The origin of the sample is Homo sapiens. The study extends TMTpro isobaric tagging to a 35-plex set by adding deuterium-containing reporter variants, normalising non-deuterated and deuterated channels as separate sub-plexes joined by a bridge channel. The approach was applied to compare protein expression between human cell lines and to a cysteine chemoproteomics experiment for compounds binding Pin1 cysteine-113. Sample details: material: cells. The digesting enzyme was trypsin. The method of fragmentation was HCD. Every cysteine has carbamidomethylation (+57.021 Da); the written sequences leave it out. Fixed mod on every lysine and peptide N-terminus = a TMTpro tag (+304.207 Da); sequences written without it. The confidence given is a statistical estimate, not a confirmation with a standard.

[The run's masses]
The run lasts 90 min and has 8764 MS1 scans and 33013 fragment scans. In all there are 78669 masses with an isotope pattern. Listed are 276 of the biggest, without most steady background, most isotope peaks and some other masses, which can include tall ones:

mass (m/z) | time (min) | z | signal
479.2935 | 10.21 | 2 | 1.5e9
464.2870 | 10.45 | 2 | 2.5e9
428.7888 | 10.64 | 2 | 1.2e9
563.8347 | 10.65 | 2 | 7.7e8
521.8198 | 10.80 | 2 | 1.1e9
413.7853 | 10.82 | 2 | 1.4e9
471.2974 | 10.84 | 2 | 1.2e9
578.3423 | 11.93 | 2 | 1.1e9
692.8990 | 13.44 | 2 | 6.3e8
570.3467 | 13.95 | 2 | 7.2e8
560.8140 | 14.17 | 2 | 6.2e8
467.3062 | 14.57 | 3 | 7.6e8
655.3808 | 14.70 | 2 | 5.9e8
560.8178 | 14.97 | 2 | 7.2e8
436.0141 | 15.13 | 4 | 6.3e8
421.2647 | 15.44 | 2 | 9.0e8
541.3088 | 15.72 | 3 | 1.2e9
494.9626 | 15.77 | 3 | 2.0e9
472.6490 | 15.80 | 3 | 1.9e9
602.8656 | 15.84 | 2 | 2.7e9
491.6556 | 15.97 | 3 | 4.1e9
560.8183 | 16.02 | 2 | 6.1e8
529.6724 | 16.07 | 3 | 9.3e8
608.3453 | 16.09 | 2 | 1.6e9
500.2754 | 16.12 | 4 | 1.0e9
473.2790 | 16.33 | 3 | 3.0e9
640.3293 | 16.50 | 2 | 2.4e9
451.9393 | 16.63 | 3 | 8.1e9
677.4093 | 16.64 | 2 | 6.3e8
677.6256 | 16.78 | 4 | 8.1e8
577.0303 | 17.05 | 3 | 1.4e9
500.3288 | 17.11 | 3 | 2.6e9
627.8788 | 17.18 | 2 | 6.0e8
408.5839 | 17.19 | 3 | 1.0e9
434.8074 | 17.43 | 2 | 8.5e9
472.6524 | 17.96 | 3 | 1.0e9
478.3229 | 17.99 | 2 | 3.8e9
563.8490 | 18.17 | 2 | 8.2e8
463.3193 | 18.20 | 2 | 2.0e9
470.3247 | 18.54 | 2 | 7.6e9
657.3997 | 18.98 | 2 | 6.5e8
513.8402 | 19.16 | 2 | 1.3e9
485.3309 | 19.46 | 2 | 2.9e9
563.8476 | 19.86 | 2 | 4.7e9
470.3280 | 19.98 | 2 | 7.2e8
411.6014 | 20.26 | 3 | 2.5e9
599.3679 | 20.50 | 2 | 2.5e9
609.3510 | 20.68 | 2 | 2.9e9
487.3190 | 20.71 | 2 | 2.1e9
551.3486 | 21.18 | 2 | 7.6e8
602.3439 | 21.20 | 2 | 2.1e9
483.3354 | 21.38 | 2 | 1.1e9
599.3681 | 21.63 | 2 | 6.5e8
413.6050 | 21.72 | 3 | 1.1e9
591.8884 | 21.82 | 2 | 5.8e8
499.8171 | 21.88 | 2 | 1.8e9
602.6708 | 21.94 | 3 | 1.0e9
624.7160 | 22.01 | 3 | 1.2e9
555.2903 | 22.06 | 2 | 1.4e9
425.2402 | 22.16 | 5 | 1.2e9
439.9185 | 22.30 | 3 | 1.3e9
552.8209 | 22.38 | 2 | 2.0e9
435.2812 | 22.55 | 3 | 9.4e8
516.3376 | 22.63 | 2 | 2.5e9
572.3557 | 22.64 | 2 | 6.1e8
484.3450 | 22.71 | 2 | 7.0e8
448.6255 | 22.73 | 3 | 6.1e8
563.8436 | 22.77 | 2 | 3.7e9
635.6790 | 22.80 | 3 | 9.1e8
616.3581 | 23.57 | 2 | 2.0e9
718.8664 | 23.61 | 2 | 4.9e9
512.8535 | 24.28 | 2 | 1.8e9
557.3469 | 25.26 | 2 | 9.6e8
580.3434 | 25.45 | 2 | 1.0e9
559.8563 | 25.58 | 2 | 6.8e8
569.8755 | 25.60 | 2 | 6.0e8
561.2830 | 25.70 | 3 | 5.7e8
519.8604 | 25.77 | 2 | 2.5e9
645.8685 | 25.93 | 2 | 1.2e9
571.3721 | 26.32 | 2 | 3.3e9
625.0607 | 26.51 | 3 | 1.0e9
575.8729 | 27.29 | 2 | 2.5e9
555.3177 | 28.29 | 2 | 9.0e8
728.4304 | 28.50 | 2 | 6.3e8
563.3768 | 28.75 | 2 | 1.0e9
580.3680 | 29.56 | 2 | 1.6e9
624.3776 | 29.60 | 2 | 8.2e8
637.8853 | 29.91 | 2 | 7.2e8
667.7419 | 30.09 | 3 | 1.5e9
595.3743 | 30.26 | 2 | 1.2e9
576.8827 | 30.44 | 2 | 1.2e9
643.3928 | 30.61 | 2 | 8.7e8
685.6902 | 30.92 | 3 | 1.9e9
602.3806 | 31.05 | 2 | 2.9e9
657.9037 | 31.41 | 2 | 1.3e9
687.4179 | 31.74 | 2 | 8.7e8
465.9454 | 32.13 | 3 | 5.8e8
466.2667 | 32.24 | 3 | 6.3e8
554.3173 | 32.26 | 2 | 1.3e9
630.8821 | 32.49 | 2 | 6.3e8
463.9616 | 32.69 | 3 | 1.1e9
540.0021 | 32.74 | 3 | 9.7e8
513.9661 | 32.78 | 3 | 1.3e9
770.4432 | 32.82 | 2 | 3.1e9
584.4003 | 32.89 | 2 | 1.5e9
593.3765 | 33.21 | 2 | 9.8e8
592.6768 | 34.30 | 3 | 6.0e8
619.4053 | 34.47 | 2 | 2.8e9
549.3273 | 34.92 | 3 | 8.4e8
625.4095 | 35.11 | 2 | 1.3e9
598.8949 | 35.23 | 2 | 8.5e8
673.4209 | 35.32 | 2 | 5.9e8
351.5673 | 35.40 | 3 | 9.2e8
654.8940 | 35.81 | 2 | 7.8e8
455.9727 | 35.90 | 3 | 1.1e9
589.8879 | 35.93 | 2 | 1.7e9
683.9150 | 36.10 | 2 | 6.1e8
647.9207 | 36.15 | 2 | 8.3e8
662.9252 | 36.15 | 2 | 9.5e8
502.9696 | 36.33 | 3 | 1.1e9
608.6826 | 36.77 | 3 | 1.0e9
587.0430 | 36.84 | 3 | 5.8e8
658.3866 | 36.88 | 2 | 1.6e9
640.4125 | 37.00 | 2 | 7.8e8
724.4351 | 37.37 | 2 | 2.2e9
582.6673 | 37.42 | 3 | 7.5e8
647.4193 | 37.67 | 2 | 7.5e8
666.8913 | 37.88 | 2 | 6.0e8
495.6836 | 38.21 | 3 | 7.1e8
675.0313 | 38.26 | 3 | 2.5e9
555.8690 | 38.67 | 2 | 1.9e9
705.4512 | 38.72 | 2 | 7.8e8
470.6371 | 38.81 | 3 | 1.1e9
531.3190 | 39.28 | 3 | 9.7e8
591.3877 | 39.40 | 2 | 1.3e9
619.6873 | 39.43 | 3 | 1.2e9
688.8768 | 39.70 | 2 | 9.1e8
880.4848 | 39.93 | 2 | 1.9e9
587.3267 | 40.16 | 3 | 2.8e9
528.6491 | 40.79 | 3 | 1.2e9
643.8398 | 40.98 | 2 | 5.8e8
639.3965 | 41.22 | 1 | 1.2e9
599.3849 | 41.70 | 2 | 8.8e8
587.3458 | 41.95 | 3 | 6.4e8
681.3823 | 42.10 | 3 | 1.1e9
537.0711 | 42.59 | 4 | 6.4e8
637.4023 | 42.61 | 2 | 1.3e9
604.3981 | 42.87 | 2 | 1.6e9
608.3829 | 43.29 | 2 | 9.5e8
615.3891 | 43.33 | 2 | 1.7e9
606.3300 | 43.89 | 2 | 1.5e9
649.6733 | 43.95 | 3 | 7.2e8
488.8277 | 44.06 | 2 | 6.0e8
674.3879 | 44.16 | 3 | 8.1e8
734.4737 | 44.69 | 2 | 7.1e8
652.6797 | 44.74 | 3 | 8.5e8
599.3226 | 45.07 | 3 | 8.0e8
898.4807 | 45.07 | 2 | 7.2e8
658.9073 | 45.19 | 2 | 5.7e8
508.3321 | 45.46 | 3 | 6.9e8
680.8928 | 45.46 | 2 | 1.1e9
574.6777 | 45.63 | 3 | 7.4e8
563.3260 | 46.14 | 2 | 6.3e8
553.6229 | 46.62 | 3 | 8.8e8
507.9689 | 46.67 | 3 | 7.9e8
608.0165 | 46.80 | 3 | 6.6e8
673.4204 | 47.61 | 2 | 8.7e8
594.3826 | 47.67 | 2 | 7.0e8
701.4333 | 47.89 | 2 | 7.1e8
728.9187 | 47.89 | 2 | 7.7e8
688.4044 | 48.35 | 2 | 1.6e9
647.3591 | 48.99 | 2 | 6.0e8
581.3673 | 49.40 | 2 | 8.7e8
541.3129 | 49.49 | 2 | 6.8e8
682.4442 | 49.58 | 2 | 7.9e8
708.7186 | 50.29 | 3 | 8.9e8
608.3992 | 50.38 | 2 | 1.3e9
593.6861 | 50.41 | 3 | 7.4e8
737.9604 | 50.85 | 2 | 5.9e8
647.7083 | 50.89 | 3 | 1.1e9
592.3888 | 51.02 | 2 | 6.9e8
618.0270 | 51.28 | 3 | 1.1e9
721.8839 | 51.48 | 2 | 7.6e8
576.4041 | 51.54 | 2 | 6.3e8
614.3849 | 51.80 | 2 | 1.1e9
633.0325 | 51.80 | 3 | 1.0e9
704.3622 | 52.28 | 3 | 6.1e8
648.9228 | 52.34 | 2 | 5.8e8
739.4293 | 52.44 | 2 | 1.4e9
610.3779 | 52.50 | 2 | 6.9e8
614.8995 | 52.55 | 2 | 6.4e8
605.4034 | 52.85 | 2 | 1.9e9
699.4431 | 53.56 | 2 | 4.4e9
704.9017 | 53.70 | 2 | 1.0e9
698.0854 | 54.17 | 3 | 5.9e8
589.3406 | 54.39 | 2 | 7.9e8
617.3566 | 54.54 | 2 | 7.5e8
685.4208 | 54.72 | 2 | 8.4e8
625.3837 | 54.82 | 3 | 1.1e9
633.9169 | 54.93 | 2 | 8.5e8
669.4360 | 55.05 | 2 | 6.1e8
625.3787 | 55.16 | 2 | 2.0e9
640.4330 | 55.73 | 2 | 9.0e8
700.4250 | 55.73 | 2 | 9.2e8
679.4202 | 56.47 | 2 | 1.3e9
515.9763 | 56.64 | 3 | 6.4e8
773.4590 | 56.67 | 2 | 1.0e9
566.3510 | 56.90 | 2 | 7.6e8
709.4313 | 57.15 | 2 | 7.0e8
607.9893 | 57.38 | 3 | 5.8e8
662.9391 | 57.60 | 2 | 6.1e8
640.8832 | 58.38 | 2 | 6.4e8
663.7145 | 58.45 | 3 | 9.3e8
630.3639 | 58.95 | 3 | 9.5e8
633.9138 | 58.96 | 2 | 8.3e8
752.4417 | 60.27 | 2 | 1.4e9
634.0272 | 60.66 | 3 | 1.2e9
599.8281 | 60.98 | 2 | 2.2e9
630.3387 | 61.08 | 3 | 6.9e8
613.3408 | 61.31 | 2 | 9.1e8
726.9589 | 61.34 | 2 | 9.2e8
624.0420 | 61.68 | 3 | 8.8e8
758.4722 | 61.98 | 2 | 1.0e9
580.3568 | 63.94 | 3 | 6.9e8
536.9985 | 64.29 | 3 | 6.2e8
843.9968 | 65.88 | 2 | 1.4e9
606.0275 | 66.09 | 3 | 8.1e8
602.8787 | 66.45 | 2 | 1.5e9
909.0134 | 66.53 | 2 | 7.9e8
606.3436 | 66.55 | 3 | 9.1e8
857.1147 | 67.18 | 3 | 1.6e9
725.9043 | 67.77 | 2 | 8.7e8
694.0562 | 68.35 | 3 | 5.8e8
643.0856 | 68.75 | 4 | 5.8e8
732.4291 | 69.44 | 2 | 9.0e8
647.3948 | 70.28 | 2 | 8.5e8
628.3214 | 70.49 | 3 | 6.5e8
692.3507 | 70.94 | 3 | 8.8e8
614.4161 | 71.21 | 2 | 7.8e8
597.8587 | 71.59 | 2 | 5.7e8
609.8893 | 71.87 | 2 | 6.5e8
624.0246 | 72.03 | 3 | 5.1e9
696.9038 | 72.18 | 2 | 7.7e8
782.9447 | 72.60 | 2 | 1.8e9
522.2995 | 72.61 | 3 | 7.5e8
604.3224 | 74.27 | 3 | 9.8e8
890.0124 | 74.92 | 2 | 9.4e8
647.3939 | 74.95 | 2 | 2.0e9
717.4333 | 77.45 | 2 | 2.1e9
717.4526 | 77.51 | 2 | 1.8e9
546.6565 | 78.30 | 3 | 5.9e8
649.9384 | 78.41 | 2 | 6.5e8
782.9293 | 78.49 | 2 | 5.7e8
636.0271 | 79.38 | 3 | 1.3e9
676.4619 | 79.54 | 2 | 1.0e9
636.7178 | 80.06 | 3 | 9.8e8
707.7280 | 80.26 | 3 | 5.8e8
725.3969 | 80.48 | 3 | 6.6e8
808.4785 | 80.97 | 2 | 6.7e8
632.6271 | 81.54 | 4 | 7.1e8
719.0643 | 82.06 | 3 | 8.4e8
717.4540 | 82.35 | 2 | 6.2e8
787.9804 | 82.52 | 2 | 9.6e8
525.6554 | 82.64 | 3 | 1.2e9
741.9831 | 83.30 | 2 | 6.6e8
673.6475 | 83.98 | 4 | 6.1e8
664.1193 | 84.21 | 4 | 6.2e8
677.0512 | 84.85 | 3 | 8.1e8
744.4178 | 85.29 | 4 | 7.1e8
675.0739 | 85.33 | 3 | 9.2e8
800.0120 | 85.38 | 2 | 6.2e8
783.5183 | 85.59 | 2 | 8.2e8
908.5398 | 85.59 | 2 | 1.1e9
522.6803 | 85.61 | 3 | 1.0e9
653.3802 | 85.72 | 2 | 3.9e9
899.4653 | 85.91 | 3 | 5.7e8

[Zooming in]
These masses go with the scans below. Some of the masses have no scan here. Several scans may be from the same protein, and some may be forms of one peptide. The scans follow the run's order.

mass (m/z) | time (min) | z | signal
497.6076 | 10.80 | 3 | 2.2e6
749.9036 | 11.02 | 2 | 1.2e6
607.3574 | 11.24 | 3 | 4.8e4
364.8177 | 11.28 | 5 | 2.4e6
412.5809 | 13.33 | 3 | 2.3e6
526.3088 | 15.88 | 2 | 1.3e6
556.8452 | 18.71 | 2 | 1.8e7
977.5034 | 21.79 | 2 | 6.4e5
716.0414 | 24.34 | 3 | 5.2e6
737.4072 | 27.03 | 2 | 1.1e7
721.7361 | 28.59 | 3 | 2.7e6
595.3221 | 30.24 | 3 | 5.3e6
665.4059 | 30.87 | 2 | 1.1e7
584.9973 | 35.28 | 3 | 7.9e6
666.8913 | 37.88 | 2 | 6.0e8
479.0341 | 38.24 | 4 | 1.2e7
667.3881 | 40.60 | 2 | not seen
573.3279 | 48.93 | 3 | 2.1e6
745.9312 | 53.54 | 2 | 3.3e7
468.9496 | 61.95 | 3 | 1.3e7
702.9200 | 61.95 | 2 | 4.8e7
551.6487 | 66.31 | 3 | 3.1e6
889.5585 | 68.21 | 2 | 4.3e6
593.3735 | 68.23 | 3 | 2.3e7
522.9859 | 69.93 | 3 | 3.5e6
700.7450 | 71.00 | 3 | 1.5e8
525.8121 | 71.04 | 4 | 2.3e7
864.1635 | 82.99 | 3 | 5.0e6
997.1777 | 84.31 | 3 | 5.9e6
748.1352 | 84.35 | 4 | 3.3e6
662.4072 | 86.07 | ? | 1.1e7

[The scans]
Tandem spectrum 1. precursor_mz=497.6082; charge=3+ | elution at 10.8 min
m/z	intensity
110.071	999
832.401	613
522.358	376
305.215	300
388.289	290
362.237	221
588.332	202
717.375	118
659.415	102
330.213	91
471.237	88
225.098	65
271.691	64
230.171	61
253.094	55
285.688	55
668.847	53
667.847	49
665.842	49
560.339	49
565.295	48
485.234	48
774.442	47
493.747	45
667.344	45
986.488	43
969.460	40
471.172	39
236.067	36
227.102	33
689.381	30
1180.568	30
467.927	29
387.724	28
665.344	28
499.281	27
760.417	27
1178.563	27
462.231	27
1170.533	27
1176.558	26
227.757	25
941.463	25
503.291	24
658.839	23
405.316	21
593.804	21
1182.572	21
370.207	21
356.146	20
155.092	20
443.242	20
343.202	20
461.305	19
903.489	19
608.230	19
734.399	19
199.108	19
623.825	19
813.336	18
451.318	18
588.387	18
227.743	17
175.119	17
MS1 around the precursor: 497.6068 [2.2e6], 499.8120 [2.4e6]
Candidate peptides:
1. GPEEDHKA | 0.99
Source protein: Ubiquinol-cytochrome c reductase complex assembly factor 2 (UQCC2, Q9BRT2)
Peak annotations: 110.071 [imm H] | 199.108 [int(PE-CO)] | 225.098 [int(DH-CO)] | 227.102 [int(PE)] | 253.094 [int(DH)] | 305.215 [tag ion] | 330.213 [y3++] | 356.146 [int(PEE)] | 362.237 [b1] | 387.724 [y4++] | 443.242 [y5-H2O++] | 471.172 [int(PEED)] | 485.234 [b6++] | 522.358 [y2] | 560.339 [a3] | 565.295 [y7++] | 588.332 [b3] | 608.230 [int(PEEDH)] | 659.415 [y3] | 689.381 [a4] | 717.375 [b4] | 774.442 [y4] | 832.401 [b5] | 903.489 [y5] | 941.463 [a6] | 969.460 [b6]

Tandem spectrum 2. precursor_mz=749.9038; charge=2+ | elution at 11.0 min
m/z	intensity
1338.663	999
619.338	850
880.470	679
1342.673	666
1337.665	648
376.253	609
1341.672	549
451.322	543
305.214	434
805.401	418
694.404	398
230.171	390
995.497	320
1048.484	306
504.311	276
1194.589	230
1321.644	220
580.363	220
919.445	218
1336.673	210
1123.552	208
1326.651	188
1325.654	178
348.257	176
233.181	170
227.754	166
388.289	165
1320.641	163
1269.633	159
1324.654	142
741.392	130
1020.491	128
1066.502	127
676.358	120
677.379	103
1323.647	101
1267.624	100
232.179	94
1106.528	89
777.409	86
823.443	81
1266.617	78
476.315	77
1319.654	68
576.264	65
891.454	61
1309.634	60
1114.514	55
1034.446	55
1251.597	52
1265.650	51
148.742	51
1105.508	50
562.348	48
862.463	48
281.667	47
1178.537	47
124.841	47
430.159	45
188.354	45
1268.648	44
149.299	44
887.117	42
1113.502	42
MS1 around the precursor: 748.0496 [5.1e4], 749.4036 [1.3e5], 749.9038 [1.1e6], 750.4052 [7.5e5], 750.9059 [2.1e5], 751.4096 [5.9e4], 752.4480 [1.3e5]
Candidate peptides:
1. AQDGENEK | 0.99
Source protein: SWI/SNF complex subunit SMARCC1 (SMARCC1, Q92922)
Peak annotations: 305.214 [tag ion] | 348.257 [a1] | 376.253 [b1] | 430.159 [int(QDGE)] | 451.322 [y1] | 476.315 [a2] | 504.311 [b2] | 562.348 [y2-H2O] | 580.363 [y2] | 619.338 [b3] | 676.358 [b4] | 677.379 [y3-NH3] | 694.404 [y3] | 741.392 [precursor-NH3++] | 777.409 [a5] | 805.401 [b5] | 823.443 [y4] | 862.463 [y5-H2O] | 880.470 [y5] | 891.454 [a6] | 919.445 [b6] | 995.497 [y6] | 1020.491 [a7] | 1048.484 [b7] | 1106.528 [y7-NH3] | 1123.552 [y7]

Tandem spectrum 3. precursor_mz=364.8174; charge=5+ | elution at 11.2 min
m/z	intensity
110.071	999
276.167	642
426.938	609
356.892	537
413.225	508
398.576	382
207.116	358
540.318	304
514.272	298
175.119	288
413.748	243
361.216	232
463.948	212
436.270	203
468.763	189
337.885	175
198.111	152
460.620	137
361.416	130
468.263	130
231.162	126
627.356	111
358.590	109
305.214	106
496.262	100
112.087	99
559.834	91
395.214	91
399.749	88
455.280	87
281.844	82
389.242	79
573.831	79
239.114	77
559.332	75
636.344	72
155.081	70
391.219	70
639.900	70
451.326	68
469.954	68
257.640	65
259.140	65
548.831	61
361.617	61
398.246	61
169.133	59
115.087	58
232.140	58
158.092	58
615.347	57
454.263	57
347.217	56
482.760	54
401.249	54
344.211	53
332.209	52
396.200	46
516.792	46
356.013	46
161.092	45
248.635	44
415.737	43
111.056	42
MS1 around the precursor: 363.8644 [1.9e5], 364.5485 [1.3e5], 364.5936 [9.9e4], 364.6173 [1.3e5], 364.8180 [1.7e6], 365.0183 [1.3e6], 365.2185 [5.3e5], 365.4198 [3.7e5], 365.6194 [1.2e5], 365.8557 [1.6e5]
Candidate peptides:
1. RPERPVGPLTHTR | 0.99
Source protein: SH3 domain-containing kinase-binding protein 1 (SH3KBP1, Q96B97)
Peak annotations: 110.071 [imm H] | 112.087 [imm R-NH3] | 155.081 [int(GP)] | 158.092 [y1-NH3] | 175.119 [y1] | 198.111 [y3-H2O++] | 207.116 [y3++] | 231.162 [b1++] | 239.114 [int(TH)] | 248.635 [y4-H2O++] | 257.640 [y4++] | 259.140 [y2-NH3] | 276.167 [y2] | 281.844 [b4+++] | 305.214 [tag ion] | 344.211 [b3++] | 347.217 [b6+++] | 361.216 [precursor-H2O^5] | 361.416 [precursor-NH3^5] | 361.617 [precursor-NH3^5 13C] | 391.219 [y7++] | 395.214 [y3-H2O] | 396.200 [y3-NH3] | 398.576 [b8+++] | 413.225 [y3] | 413.748 [b4-NH3++] | 436.270 [b9+++] | 469.954 [b10+++] | 496.262 [y4-H2O] | 514.272 [y4] | 540.318 [b7-NH3++] | 548.831 [b7++] | 627.356 [y5] | 636.344 [int(PERPVG)]

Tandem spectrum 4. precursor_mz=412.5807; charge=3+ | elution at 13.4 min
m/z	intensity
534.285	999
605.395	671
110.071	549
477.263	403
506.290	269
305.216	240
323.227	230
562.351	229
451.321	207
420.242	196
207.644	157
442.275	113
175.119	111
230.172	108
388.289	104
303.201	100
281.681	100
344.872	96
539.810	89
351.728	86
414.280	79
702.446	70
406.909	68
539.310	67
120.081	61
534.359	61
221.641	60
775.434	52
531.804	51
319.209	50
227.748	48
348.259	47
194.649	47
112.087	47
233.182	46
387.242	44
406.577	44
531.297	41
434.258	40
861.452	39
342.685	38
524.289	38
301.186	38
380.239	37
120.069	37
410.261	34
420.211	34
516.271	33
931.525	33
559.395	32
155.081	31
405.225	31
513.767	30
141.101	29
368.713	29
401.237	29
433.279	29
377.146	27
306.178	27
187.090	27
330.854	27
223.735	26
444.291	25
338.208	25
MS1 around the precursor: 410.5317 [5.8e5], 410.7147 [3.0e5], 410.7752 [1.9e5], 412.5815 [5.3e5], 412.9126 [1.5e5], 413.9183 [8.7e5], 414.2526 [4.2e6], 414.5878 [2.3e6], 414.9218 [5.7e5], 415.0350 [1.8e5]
Candidate peptides:
1. DGGPAT[Dehydrated]K | 0.90
Source protein: SWI/SNF complex subunit SMARCC1 (SMARCC1, Q92922)
Peak annotations: 155.081 [int(GP)] | 303.201 [y3++] | 305.216 [tag ion] | 351.728 [y4++] | 380.239 [y5++] | 406.577 [precursor-H2O+++] | 420.242 [b1] | 451.321 [y1] | 477.263 [b2] | 506.290 [a3] | 516.271 [b3-H2O] | 534.285 [b3] | 534.359 [y2] | 605.395 [y3] | 702.446 [y4]

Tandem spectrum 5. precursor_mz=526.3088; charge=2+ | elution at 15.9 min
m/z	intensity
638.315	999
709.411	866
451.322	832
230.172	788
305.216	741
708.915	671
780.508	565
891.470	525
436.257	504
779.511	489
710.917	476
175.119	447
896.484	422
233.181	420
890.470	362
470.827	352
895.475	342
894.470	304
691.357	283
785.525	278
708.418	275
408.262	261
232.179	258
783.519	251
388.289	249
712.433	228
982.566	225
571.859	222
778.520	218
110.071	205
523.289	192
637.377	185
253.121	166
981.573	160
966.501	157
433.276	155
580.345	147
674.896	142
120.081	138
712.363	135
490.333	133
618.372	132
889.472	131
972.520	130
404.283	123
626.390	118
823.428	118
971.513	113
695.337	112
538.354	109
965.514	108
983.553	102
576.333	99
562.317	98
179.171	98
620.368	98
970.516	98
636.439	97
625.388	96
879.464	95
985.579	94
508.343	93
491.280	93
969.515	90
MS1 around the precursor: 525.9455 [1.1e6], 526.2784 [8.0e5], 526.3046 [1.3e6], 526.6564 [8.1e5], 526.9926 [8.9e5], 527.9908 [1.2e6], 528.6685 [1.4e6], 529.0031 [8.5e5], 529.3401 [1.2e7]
Candidate peptides:
1. VLGSSER | 0.85
Source protein: HAUS augmin-like complex subunit 5 (HAUS5, O94927)
Peak annotations: 175.119 [y1] | 305.216 [tag ion] | 404.283 [b1]

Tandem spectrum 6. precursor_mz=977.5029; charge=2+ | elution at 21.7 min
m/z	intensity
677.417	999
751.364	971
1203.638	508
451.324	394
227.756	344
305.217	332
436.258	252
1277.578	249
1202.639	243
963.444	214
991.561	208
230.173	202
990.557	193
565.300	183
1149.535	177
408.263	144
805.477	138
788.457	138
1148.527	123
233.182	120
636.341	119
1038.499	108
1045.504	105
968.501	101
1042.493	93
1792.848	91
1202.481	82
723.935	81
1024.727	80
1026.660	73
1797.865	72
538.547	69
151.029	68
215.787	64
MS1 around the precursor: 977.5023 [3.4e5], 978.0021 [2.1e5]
Candidate peptides:
1. MEADPDGQQPEK selected as M+1 | 0.99
Source protein: SWI/SNF complex subunit SMARCC1 (SMARCC1, Q92922)
Peak annotations: 305.217 [tag ion] | 408.263 [a1] | 436.258 [b1] | 451.324 [y1] | 565.300 [b2] | 636.341 [b3] | 677.417 [y3] | 751.364 [b4] | 788.457 [y4-NH3] | 805.477 [y4] | 963.444 [b6] | 990.557 [y6] | 991.561 [y6 13C] | 1148.527 [b8] | 1149.535 [b8 13C] | 1202.639 [y8] | 1203.638 [y8 13C]

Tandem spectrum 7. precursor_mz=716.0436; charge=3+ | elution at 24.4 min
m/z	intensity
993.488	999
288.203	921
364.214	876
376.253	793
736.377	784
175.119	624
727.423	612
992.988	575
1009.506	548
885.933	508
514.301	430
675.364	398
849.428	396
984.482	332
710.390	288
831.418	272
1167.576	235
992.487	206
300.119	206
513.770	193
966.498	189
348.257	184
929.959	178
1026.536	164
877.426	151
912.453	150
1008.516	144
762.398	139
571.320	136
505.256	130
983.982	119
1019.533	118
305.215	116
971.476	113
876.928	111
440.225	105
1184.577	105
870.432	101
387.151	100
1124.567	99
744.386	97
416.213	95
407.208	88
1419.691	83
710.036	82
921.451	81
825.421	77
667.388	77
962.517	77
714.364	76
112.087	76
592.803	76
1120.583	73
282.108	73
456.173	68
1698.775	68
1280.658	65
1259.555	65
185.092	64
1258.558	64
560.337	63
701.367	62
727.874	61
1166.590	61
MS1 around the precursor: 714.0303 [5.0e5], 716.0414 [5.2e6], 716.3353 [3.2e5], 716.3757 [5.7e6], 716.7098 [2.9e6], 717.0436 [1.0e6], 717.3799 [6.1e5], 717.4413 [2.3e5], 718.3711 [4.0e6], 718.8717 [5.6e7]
Candidate peptides:
1. APSDSSLGTPSDGRPELR | 0.99
Source protein: Cdc42-interacting protein 4 (TRIP10, Q15642)
Peak annotations: 112.087 [imm R-NH3] | 175.119 [y1] | 185.092 [int(PS)] | 282.108 [int(PSD-H2O)] | 288.203 [y2] | 300.119 [int(PSD)] | 305.215 [tag ion] | 348.257 [a1] | 364.214 [y6++] | 376.253 [b1] | 387.151 [int(PSDS)] | 440.225 [int(GRPE)] | 505.256 [y9-NH3++] | 513.770 [y9++] | 514.301 [y4] | 560.337 [b3] | 592.803 [y11++] | 675.364 [b4] | 710.036 [precursor-H2O+++] | 710.390 [y6-NH3] | 727.423 [y6] | 736.377 [y14++] | 744.386 [b5-H2O] | 762.398 [b5] | 825.421 [y7-NH3] | 831.418 [b6-H2O] | 849.428 [b6] | 876.928 [y17-H2O++] | 877.426 [y17-NH3++] | 885.933 [y17++] | 912.453 [y8-NH3] | 921.451 [b16-NH3++] | 929.959 [b16++] | 962.517 [b7] | 1008.516 [y9-H2O] | 1009.506 [y9-NH3] | 1019.533 [b8] | 1026.536 [y9] | 1120.583 [b9] | 1166.590 [y11-H2O] | 1167.576 [y11-NH3] | 1280.658 [y12-NH3] | 1419.691 [b12]

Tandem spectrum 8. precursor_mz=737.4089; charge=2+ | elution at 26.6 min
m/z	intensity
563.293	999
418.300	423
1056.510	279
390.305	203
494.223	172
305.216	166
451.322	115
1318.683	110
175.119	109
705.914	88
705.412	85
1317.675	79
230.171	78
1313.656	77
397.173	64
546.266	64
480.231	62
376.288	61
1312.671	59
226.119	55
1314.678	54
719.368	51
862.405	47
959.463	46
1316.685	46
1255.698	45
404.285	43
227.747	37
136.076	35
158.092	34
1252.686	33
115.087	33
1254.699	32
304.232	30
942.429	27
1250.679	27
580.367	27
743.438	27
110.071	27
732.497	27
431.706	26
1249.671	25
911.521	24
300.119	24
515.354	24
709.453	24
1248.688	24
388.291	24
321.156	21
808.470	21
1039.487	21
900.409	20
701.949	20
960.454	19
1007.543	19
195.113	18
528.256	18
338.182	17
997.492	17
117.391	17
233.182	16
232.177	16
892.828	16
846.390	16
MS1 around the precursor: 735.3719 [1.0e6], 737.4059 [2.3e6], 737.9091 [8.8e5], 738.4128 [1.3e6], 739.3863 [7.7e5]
Candidate peptides:
1. LPPPSDPQYR | 0.99
Source protein: Protein ecdysoneless homolog (ECD, O95905)
Peak annotations: 136.076 [imm Y] | 158.092 [y1-NH3] | 175.119 [y1] | 195.113 [int(PP)] | 226.119 [int(PQ)] | 300.119 [int(PSD)] | 305.216 [tag ion] | 321.156 [y2-NH3] | 338.182 [y2] | 390.305 [a1] | 397.173 [int(PPSD)] | 418.300 [b1] | 431.706 [y7++] | 480.231 [y8++] | 494.223 [int(PPPSD)] | 515.354 [b2] | 546.266 [y4-NH3] | 563.293 [y4] | 709.453 [b4] | 862.405 [y7] | 911.521 [b6] | 942.429 [y8-NH3] | 959.463 [y8] | 1039.487 [y9-NH3] | 1056.510 [y9]

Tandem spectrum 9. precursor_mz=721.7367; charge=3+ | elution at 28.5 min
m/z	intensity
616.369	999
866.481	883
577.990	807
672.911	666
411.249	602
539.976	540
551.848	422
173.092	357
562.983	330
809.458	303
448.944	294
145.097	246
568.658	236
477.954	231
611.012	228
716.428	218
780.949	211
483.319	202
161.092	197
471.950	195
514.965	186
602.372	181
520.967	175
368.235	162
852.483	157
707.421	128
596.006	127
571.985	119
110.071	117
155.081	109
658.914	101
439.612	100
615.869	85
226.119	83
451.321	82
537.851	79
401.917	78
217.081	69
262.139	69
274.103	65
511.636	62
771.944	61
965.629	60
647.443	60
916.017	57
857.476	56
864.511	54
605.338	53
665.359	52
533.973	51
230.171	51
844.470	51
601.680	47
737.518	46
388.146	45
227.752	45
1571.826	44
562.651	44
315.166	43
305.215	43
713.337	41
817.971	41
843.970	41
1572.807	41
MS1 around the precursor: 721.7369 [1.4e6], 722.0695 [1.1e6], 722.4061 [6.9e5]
Candidate peptides:
1. KVEHEISEGNVATAA | 0.99
Source protein: SWI/SNF complex subunit SMARCC1 (SMARCC1, Q92922)
Peak annotations: 110.071 [imm H] | 145.097 [int(AT-CO)] | 155.081 [int(AT-H2O)] | 161.092 [y2] | 173.092 [int(AT)] | 217.081 [int(SE)] | 262.139 [y3] | 274.103 [int(SEG)] | 305.215 [tag ion] | 315.166 [y4-H2O] | 388.146 [int(SEGN)] | 483.319 [b3++] | 551.848 [b4++] | 616.369 [b5++] | 672.911 [b6++] | 707.421 [b7-H2O++] | 716.428 [b7++] | 737.518 [b1] | 771.944 [b8-H2O++] | 780.949 [b8++] | 809.458 [b9++] | 857.476 [b10-H2O++] | 866.481 [b10++] | 916.017 [b11++] | 965.629 [b3]

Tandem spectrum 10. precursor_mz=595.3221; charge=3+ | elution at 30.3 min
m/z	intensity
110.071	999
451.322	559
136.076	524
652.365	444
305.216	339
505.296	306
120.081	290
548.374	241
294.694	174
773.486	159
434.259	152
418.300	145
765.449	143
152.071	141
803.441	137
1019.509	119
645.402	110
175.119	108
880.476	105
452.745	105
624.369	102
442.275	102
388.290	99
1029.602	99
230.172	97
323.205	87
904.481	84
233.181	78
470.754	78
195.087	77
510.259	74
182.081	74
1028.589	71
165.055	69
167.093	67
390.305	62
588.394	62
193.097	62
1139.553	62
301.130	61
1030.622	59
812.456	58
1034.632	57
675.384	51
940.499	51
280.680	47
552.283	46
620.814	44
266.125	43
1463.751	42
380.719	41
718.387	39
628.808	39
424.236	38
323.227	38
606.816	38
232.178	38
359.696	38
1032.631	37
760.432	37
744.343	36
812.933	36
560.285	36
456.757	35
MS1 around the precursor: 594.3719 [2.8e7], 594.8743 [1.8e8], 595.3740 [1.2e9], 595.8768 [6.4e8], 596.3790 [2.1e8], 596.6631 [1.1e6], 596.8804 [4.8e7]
Candidate peptides:
1. EAFLN[Deamidated]GSDGHK | 0.99
Source protein: Cell adhesion molecule 4 (CADM4, Q8NFZ8)
Peak annotations: 110.071 [imm H] | 120.081 [imm F] | 167.093 [int(GH-CO)] | 195.087 [int(GH)] | 294.694 [y2++] | 305.216 [tag ion] | 323.205 [y3++] | 380.719 [y4++] | 424.236 [y5++] | 434.259 [b1] | 451.322 [y1] | 452.745 [y6++] | 505.296 [b2] | 510.259 [y7++] | 624.369 [a3] | 645.402 [y3] | 652.365 [b3] | 760.432 [y4] | 765.449 [b4] | 880.476 [b5] | 904.481 [y6] | 1019.509 [y7] | 1139.553 [b8]

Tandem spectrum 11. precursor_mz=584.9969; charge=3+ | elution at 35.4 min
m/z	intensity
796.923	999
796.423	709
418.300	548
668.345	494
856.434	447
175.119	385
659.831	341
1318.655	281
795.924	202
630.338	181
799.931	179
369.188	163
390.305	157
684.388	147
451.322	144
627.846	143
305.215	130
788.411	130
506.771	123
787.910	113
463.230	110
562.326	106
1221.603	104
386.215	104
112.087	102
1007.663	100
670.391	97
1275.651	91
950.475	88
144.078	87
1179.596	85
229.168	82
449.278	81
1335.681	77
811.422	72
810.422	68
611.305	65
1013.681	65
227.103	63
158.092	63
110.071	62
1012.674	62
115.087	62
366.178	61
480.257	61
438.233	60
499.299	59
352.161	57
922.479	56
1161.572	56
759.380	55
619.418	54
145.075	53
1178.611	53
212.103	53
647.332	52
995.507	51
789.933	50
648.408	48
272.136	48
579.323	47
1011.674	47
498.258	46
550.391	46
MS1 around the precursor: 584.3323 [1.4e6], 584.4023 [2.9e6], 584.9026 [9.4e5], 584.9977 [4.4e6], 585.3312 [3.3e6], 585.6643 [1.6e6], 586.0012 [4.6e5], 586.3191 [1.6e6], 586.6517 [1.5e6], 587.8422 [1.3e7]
Candidate peptides:
1. IPPERPEMLPNR | 0.99
Source protein: SH3 domain-containing kinase-binding protein 1 (SH3KBP1, Q96B97)
Peak annotations: 112.087 [imm R-NH3] | 158.092 [y1-NH3] | 175.119 [y1] | 212.103 [int(PN)] | 227.103 [int(PE)] | 272.136 [y2-NH3] | 305.215 [tag ion] | 369.188 [y3-NH3] | 386.215 [y3] | 390.305 [a1] | 418.300 [b1] | 449.278 [b5++] | 480.257 [int(PPER)] | 498.258 [y8-NH3++] | 499.299 [y4] | 506.771 [y8++] | 562.326 [b7++] | 579.323 [precursor-NH3+++] | 611.305 [y10-NH3++] | 627.846 [b8++] | 630.338 [y5] | 659.831 [y11-NH3++] | 668.345 [y11++] | 684.388 [b9++] | 759.380 [y6] | 789.933 [b11++] | 856.434 [y7] | 995.507 [y8-NH3] | 1221.603 [y10-NH3] | 1318.655 [y11-NH3] | 1335.681 [y11]

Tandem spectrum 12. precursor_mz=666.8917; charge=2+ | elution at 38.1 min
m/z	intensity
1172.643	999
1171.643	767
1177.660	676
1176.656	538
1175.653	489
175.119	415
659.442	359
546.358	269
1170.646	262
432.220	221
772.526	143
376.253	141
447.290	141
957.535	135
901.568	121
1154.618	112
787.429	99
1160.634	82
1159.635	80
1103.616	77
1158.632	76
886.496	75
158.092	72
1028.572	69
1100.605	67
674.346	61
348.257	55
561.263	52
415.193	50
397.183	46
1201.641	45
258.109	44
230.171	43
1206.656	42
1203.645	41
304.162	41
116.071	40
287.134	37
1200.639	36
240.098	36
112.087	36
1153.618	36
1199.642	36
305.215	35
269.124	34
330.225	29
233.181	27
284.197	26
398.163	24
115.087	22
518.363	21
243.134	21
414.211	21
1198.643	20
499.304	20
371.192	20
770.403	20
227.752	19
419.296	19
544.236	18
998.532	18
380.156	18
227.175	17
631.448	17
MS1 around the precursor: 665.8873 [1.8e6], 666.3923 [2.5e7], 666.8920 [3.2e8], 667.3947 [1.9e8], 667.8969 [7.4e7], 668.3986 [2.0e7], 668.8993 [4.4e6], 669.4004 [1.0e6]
Candidate peptides:
1. AAVLLEQER | 0.99
Source protein: Splicing factor 3B subunit 2 (SF3B2, Q13435)
Peak annotations: 112.087 [imm R-NH3] | 158.092 [y1-NH3] | 175.119 [y1] | 284.197 [int(AVL)] | 287.134 [y2-NH3] | 304.162 [y2] | 305.215 [tag ion] | 348.257 [a1] | 371.192 [int(LEQ)] | 376.253 [b1] | 414.211 [y3-H2O] | 415.193 [y3-NH3] | 419.296 [a2] | 432.220 [y3] | 447.290 [b2] | 518.363 [a3] | 544.236 [y4-NH3] | 546.358 [b3] | 561.263 [y4] | 631.448 [a4] | 659.442 [b4] | 674.346 [y5] | 770.403 [y6-NH3] | 772.526 [b5] | 787.429 [y6] | 886.496 [y7] | 901.568 [b6] | 957.535 [y8]

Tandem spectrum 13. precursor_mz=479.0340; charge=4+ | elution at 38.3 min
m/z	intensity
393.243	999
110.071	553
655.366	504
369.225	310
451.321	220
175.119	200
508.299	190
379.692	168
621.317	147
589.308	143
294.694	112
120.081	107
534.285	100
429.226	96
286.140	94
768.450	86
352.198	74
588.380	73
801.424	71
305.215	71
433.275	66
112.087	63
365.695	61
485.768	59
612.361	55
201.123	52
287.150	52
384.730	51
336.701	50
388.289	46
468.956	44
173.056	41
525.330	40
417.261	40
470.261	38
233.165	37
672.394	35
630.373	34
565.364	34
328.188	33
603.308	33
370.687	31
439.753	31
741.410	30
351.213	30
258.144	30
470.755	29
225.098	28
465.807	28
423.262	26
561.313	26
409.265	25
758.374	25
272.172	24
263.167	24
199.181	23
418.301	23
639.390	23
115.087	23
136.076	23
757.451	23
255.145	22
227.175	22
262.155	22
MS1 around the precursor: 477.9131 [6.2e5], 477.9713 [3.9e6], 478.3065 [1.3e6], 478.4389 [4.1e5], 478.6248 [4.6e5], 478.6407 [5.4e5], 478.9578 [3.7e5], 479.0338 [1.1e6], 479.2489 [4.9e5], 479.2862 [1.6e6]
Candidate peptides:
1. NDSHVLIELHK | 0.99
Source protein: Cdc42-interacting protein 4 (TRIP10, Q15642)
Peak annotations: 110.071 [imm H] | 294.694 [y2++] | 305.215 [tag ion] | 370.687 [b4-H2O++] | 379.692 [b4++] | 429.226 [b5++] | 451.321 [y1] | 485.768 [b6++] | 534.285 [b2] | 588.380 [y2] | 603.308 [b3-H2O] | 621.317 [b3] | 758.374 [b4]

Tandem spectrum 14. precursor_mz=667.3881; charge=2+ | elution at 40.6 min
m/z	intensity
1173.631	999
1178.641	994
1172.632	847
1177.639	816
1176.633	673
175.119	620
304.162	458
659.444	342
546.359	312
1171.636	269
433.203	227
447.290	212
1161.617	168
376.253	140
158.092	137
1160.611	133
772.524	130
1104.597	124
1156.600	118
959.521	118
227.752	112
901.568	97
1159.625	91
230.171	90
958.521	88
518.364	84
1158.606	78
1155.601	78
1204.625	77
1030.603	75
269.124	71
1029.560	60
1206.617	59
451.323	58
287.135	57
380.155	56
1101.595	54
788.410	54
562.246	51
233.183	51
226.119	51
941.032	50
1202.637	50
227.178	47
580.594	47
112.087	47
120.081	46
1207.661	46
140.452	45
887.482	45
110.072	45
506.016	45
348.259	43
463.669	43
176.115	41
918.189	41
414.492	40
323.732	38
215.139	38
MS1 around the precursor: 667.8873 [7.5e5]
Against scan 12, the neutral mass is about 0.99 Da heavier. The peaks in common include scan 12's b1, b2, b3, b4, b5, b6, y1 and y2. Shifted by that mass: scan 12's y3 to 433.203, y4 to 562.246, y6 to 788.410, y7 to 887.482, y8 to 958.521.
Candidate peptides:
1. AAVLLEQ[Deamidated]ER | 0.99
Source protein: Splicing factor 3B subunit 2 (SF3B2, Q13435)
Peak annotations: 112.087 [imm R-NH3] | 158.092 [y1-NH3] | 175.119 [y1] | 287.135 [y2-NH3] | 304.162 [y2] | 348.259 [a1] | 376.253 [b1] | 433.203 [y3] | 447.290 [b2] | 518.364 [a3] | 546.359 [b3] | 562.246 [y4] | 659.444 [b4] | 772.524 [b5] | 788.410 [y6] | 887.482 [y7] | 901.568 [b6] | 958.521 [y8] | 1030.603 [b7]

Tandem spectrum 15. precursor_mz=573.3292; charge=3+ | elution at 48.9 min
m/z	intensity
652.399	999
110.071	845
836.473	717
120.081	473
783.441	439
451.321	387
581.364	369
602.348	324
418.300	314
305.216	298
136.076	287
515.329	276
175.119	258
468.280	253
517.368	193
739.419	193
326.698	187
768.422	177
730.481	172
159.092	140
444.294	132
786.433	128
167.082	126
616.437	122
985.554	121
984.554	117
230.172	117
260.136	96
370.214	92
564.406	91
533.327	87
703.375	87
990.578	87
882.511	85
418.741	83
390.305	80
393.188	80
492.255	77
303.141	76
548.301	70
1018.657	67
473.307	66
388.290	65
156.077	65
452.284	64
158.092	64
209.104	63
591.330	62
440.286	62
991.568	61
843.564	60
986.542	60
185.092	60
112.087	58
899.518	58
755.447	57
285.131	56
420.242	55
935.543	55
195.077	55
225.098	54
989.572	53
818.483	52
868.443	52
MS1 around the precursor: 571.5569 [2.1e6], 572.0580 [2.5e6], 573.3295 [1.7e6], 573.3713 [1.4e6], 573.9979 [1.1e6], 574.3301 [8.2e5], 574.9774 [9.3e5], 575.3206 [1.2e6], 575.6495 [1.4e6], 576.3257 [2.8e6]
Candidate peptides:
1. YLAMVPSHAVVAR | 0.99
Source protein: Serotransferrin (TF, Q29443, Bos taurus), a common contaminant
Peak annotations: 110.071 [imm H] | 112.087 [imm R-NH3] | 136.076 [imm Y] | 158.092 [y1-NH3] | 167.082 [int(PS-H2O)] | 175.119 [y1] | 185.092 [int(PS)] | 209.104 [int(HA)] | 225.098 [int(SH)] | 305.216 [tag ion] | 326.698 [y6++] | 370.214 [y7++] | 393.188 [int(PSHA)] | 418.741 [y8++] | 440.286 [a1] | 444.294 [y4] | 468.280 [b1] | 492.255 [int(PSHAV)] | 515.329 [y5] | 581.364 [b2] | 591.330 [int(PSHAVV)] | 652.399 [b3] | 739.419 [y7] | 755.447 [a4] | 783.441 [b4] | 836.473 [y8] | 882.511 [b5] | 935.543 [y9]

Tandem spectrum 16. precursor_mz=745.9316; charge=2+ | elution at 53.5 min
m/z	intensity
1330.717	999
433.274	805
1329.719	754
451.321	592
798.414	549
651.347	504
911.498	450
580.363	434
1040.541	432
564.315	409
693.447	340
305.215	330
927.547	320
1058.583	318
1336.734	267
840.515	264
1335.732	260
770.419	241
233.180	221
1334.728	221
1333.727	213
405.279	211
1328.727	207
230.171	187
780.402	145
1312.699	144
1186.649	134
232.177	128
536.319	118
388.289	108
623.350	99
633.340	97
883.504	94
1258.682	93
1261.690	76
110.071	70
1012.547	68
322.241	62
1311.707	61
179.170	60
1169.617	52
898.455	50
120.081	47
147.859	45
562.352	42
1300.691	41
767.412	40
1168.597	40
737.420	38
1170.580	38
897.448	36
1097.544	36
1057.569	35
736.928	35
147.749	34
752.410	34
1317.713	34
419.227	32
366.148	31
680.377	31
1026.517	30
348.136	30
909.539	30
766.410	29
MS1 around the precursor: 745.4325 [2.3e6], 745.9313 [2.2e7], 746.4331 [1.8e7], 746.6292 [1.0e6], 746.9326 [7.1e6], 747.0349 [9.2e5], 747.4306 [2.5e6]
Candidate peptides:
1. QMSFLEK | 0.99
Source protein: Ribosome quality control complex subunit TCF25 (TCF25, Q9BQ70)
Peak annotations: 120.081 [imm F] | 305.215 [tag ion] | 348.136 [int(MSF-H2O)] | 366.148 [int(MSF)] | 405.279 [a1] | 433.274 [b1] | 451.321 [y1] | 536.319 [a2] | 562.352 [y2-H2O] | 564.315 [b2] | 580.363 [y2] | 623.350 [a3] | 633.340 [b3-H2O] | 651.347 [b3] | 693.447 [y3] | 736.928 [precursor-H2O++] | 737.420 [precursor-NH3++] | 770.419 [a4] | 780.402 [b4-H2O] | 798.414 [b4] | 840.515 [y4] | 883.504 [a5] | 909.539 [y5-H2O] | 911.498 [b5] | 927.547 [y5] | 1012.547 [a6] | 1040.541 [b6] | 1058.583 [y6]

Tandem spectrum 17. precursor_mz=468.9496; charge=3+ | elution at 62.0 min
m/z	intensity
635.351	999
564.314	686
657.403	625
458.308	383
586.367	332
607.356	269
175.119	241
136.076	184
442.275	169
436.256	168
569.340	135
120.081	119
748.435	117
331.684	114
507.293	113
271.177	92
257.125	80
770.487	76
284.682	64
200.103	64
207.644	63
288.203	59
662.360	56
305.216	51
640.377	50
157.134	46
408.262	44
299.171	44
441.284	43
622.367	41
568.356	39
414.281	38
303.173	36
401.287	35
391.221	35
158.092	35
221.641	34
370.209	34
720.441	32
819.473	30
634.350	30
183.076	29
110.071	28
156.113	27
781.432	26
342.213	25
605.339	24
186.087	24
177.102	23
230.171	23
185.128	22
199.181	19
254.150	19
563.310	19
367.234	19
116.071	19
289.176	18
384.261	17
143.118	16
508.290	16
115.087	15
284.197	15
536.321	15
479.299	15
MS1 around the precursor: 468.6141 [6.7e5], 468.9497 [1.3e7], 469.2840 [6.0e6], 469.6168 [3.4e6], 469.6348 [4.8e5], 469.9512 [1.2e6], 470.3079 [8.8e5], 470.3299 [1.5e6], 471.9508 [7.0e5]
Candidate peptides:
1. MAGAIAQGLIR | 0.99
Source protein: Pyrroline-5-carboxylate reductase 3 (PYCR3, Q53H96)
Peak annotations: 157.134 [int(AI-CO)] | 158.092 [y1-NH3] | 175.119 [y1] | 185.128 [int(AI)] | 186.087 [int(QG)] | 200.103 [int(AQ)] | 257.125 [int(AQG)] | 271.177 [y2-NH3] | 284.197 [int(GLI)] | 288.203 [y2] | 299.171 [int(QGL)] | 305.216 [tag ion] | 370.209 [int(IAQG)] | 384.261 [y3-NH3] | 401.287 [y3] | 408.262 [a1] | 436.256 [b1] | 441.284 [y4-NH3] | 458.308 [y4] | 479.299 [a2] | 507.293 [b2] | 536.321 [a3] | 564.314 [b3] | 569.340 [y5-NH3] | 586.367 [y5] | 607.356 [a4] | 635.351 [b4] | 640.377 [y6-NH3] | 657.403 [y6] | 720.441 [a5] | 748.435 [b5] | 770.487 [y7] | 819.473 [b6]

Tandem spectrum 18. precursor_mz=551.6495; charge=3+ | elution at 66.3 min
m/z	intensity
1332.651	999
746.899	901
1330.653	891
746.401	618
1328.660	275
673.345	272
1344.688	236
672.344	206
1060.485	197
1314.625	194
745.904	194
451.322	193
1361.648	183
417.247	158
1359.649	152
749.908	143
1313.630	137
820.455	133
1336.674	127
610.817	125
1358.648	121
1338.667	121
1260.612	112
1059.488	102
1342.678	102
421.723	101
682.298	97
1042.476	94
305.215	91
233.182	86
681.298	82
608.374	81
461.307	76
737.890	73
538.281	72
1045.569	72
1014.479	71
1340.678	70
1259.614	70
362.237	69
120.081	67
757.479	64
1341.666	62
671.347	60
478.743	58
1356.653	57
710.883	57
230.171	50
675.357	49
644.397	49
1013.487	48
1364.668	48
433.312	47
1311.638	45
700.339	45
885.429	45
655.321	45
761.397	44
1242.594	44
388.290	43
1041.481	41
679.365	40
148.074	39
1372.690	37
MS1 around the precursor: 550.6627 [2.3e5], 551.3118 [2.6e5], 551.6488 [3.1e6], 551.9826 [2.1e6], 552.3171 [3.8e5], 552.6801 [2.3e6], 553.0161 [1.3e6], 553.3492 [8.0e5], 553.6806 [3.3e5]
Candidate peptides: not identified

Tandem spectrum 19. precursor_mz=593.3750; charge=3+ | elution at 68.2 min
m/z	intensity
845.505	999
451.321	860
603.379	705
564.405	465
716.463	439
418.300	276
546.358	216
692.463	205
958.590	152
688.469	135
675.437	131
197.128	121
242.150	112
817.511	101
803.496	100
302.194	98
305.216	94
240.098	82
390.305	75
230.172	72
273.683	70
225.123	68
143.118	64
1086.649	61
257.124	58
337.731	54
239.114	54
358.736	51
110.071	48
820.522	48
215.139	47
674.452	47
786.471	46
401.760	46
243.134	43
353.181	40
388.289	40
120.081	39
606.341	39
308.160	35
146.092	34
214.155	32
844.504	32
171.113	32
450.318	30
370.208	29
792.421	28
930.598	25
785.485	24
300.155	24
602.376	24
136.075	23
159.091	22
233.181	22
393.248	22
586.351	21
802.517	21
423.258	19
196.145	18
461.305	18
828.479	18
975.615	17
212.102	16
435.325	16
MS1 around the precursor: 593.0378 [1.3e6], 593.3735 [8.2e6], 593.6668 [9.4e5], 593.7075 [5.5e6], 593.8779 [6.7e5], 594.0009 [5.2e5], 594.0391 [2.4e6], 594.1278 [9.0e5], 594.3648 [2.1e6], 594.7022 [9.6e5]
Candidate peptides:
1. IQGLELQQIK | 0.99
Source protein: PX domain-containing protein kinase-like protein (PXK, Q7Z7A4)
Peak annotations: 143.118 [int(GL-CO)] | 171.113 [int(GL)] | 214.155 [int(LQ-CO)] | 215.139 [int(LE-CO)] | 225.123 [int(LE-H2O)] | 242.150 [int(LQ)] | 243.134 [int(LE)] | 257.124 [int(QQ)] | 300.155 [int(GLE)] | 305.216 [tag ion] | 370.208 [int(LQQ)] | 390.305 [a1] | 418.300 [b1] | 451.321 [y1] | 546.358 [b2] | 564.405 [y2] | 586.351 [b3-NH3] | 603.379 [b3] | 674.452 [y3-H2O] | 675.437 [y3-NH3] | 688.469 [a4] | 692.463 [y3] | 716.463 [b4] | 802.517 [y4-H2O] | 803.496 [y4-NH3] | 817.511 [a5] | 820.522 [y4] | 828.479 [b5-NH3] | 845.505 [b5] | 930.598 [a6] | 958.590 [b6] | 1086.649 [b7]

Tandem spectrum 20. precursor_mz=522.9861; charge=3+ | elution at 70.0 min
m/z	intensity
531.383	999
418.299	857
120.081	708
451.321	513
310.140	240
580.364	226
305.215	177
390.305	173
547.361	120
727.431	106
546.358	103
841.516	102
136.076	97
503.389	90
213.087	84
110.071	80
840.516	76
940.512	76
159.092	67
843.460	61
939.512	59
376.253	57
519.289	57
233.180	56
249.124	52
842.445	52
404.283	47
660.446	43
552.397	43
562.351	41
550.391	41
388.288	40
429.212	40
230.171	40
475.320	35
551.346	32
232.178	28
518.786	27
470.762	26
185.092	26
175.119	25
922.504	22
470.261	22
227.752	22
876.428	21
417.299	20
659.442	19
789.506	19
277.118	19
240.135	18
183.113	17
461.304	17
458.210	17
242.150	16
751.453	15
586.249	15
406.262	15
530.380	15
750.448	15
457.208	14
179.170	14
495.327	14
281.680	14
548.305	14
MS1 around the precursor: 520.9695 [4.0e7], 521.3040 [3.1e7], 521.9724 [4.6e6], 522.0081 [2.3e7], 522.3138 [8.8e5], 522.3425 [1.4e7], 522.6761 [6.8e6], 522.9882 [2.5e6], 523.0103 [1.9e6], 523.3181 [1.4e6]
Candidate peptides:
1. LLPPDFEK | 0.99
Source protein: SH3 domain-containing kinase-binding protein 1 (SH3KBP1, Q96B97)
Peak annotations: 120.081 [imm F] | 185.092 [int(PD-CO)] | 213.087 [int(PD)] | 249.124 [int(FE-CO)] | 277.118 [int(FE)] | 281.680 [y2-H2O++] | 305.215 [tag ion] | 310.140 [int(PPD)] | 390.305 [a1] | 418.299 [b1] | 451.321 [y1] | 457.208 [int(PPDF)] | 470.261 [y5++] | 470.762 [y5++ 13C] | 503.389 [a2] | 518.786 [y6++] | 531.383 [b2] | 562.351 [y2-H2O] | 580.364 [y2] | 586.249 [int(PPDFE)] | 727.431 [y3] | 840.516 [b5] | 939.512 [y5]

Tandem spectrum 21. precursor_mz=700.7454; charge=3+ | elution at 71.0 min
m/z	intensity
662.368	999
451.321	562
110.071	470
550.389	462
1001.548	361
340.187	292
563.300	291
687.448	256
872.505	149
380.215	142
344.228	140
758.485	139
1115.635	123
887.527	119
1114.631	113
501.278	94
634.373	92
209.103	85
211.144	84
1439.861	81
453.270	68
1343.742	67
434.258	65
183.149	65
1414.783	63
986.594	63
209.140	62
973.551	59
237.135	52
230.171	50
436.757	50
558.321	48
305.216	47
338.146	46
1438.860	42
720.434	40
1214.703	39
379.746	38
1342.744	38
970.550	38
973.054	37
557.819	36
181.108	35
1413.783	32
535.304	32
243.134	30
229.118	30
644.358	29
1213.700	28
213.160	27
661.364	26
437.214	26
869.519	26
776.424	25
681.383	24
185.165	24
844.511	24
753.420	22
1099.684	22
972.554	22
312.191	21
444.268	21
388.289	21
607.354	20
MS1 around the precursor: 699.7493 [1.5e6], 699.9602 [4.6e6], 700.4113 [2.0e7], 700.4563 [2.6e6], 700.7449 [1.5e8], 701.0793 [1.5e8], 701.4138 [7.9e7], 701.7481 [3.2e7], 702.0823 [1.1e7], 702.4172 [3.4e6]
Candidate peptides:
1. EEVPLELVEAHVK | 0.99
Source protein: SWI/SNF complex subunit SMARCC1 (SMARCC1, Q92922)
Peak annotations: 110.071 [imm H] | 181.108 [int(AH-CO)] | 183.149 [int(PL-CO)] | 185.165 [int(LV-CO)] | 209.103 [int(AH)] | 209.140 [int(HV-CO)] | 211.144 [int(PL)] | 213.160 [int(LV)] | 229.118 [int(EV)] | 237.135 [int(HV)] | 243.134 [int(LE)] | 305.216 [tag ion] | 338.146 [int(EAH)] | 340.187 [int(PLE)] | 344.228 [y3++] | 379.746 [y4++] | 434.258 [b1] | 437.214 [int(VEAH)] | 444.268 [y5++] | 451.321 [y1] | 453.270 [int(PLEL)] | 535.304 [a2] | 550.389 [y2] | 563.300 [b2] | 634.373 [a3] | 644.358 [b3-H2O] | 662.368 [b3] | 681.383 [int(PLELVE)] | 687.448 [y3] | 758.485 [y4] | 844.511 [a5] | 869.519 [y5-H2O] | 872.505 [b5] | 887.527 [y5] | 973.551 [a6] | 986.594 [y6] | 1001.548 [b6] | 1099.684 [y7] | 1114.631 [b7] | 1115.635 [b7 13C] | 1213.700 [b8] | 1214.703 [b8 13C] | 1342.744 [b9] | 1413.783 [b10] | 1438.860 [y10]

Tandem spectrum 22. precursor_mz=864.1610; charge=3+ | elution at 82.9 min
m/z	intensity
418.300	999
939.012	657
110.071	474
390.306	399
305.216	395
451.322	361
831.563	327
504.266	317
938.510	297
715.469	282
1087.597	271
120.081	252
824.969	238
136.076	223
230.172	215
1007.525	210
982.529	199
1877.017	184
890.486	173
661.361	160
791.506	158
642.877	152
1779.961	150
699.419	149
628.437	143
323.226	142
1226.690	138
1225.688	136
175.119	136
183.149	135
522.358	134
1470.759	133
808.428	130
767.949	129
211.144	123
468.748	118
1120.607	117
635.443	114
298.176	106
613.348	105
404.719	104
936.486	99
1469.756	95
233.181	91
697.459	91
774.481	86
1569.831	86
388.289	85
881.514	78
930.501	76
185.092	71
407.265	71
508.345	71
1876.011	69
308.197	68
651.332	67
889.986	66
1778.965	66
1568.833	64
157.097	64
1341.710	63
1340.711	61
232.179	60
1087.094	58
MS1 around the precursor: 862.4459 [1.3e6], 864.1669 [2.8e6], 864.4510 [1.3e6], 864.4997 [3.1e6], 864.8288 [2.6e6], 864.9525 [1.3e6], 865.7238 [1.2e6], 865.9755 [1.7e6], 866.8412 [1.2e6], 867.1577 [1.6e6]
Candidate peptides:
1. LPLSPPLVEDSAFEPSRK | 0.99
Source protein: Molybdopterin synthase catalytic subunit (MOCS2, O96007)
Peak annotations: 120.081 [imm F] | 298.176 [int(PLS)] | 305.216 [tag ion] | 308.197 [int(PPL)] | 390.306 [a1] | 407.265 [int(PPLV)] | 418.300 [b1] | 451.322 [y1] | 613.348 [y8++] | 628.437 [b3] | 651.332 [int(PPLVED)] | 697.459 [b4-H2O] | 715.469 [b4] | 774.481 [y4-NH3] | 791.506 [y4] | 889.986 [y13++] | 938.510 [y14++] | 939.012 [y14++ 13C] | 1087.094 [y17++] | 1225.688 [y8] | 1226.690 [y8 13C] | 1340.711 [y9] | 1341.710 [y9 13C] | 1469.756 [y10] | 1470.759 [y10 13C] | 1568.833 [y11] | 1569.831 [y11 13C] | 1778.965 [y13] | 1876.011 [y14]

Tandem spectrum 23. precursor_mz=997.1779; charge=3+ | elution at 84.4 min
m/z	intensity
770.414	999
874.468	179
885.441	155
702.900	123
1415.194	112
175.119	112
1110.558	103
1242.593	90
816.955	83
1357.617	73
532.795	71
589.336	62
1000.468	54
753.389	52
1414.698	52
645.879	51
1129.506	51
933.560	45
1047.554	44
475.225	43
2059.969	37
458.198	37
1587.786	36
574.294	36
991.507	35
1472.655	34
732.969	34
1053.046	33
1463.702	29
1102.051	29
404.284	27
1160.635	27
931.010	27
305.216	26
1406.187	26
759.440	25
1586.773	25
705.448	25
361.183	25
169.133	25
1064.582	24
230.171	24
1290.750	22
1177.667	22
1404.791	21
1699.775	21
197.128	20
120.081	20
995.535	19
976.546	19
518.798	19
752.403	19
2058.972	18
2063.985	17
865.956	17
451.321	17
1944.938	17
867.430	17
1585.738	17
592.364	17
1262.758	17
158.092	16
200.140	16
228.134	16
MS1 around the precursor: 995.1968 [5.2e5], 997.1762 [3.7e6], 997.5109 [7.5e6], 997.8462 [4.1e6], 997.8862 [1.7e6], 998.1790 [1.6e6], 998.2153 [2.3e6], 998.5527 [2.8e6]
Candidate peptides:
1. VNNRFELINIDDLEDDPVVNGER | 0.99
Source protein: Ribosome quality control complex subunit TCF25 (TCF25, Q9BQ70)
Peak annotations: 120.081 [imm F] | 158.092 [y1-NH3] | 169.133 [int(PV-CO)] | 175.119 [y1] | 197.128 [int(PV)] | 200.140 [int(IN-CO)] | 228.134 [int(IN)] | 305.216 [tag ion] | 361.183 [y3] | 404.284 [b1] | 458.198 [y4-NH3] | 475.225 [y4] | 532.795 [b6++] | 574.294 [y5] | 589.336 [b7++] | 645.879 [b8++] | 702.900 [b9++] | 752.403 [y7-H2O] | 753.389 [y7-NH3] | 759.440 [b10++] | 770.414 [y7] | 816.955 [b11++] | 865.956 [b12-NH3++] | 867.430 [y8-H2O] | 874.468 [b12++] | 885.441 [y8] | 931.010 [b13++] | 991.507 [precursor-NH3+++] | 995.535 [b14++] | 1000.468 [y9] | 1047.554 [b6-NH3] | 1053.046 [b15++] | 1064.582 [b6] | 1102.051 [b16-NH3++] | 1110.558 [b16++] | 1129.506 [y10] | 1160.635 [b7-NH3] | 1177.667 [b7] | 1242.593 [y11] | 1262.758 [a8] | 1290.750 [b8] | 1357.617 [y12] | 1404.791 [b9] | 1472.655 [y13] | 1585.738 [y14] | 1699.775 [y15]

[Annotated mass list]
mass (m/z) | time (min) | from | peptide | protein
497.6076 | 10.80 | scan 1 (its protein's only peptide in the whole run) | GPEEDHKA | UQCC2 (rests on one peptide)
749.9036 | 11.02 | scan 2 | AQDGENEK | SMARCC1
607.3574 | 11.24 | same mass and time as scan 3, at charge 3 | RPERPVGPLTHTR | SH3KBP1
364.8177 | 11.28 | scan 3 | RPERPVGPLTHTR | SH3KBP1
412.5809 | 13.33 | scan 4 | DGGPAT[Dehydrated]K | SMARCC1
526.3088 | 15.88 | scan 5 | VLGSSER | HAUS5
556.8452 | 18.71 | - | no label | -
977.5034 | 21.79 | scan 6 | MEADPDGQQPEK selected as M+1 | SMARCC1
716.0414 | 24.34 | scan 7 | APSDSSLGTPSDGRPELR | TRIP10
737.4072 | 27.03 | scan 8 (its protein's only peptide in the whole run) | LPPPSDPQYR | ECD (rests on one peptide)
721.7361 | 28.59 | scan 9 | KVEHEISEGNVATAA | SMARCC1
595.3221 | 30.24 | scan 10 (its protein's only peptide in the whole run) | EAFLN[Deamidated]GSDGHK | CADM4 (rests on one peptide)
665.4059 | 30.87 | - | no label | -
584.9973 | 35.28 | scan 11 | IPPERPEMLPNR | SH3KBP1
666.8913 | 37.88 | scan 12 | AAVLLEQER | SF3B2
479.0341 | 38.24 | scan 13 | NDSHVLIELHK | TRIP10
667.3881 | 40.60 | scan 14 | AAVLLEQ[Deamidated]ER | SF3B2
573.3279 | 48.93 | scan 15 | YLAMVPSHAVVAR | TF of Bos taurus, a contaminant
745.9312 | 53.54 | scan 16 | QMSFLEK | TCF25
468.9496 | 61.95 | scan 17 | MAGAIAQGLIR | PYCR3
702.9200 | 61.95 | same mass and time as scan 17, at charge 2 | MAGAIAQGLIR | PYCR3
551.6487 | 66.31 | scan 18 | no label | -
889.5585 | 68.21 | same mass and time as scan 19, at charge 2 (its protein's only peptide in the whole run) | IQGLELQQIK | PXK (rests on one peptide)
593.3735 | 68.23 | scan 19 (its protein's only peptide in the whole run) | IQGLELQQIK | PXK (rests on one peptide)
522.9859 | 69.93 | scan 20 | LLPPDFEK | SH3KBP1
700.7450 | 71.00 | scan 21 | EEVPLELVEAHVK | SMARCC1
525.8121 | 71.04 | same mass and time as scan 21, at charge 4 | EEVPLELVEAHVK | SMARCC1
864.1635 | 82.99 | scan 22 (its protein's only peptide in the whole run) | LPLSPPLVEDSAFEPSRK | MOCS2 (rests on one peptide)
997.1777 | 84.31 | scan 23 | VNNRFELINIDDLEDDPVVNGER | TCF25
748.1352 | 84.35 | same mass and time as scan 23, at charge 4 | VNNRFELINIDDLEDDPVVNGER | TCF25
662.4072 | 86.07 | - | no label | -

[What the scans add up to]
- Scans 2, 4, 6, 9 and 21: 5 peptides of SWI/SNF complex subunit SMARCC1 (SMARCC1, Q92922). These scans cover residues 35-41, 727-739, 781-792, 807-814 and 856-870 of its 1105 residues.
- Scans 3, 11 and 20: 3 peptides of SH3 domain-containing kinase-binding protein 1 (SH3KBP1, Q96B97). These scans cover residues 325-332, 364-375 and 421-433 of its 665 residues.
- Scans 7 and 13: 2 peptides of Cdc42-interacting protein 4 (TRIP10, Q15642). These scans cover residues 263-273 and 294-311 of its 601 residues.
- Scans 16 and 23: 2 peptides of Ribosome quality control complex subunit TCF25 (TCF25, Q9BQ70). These scans cover residues 58-80 and 350-356 of its 676 residues.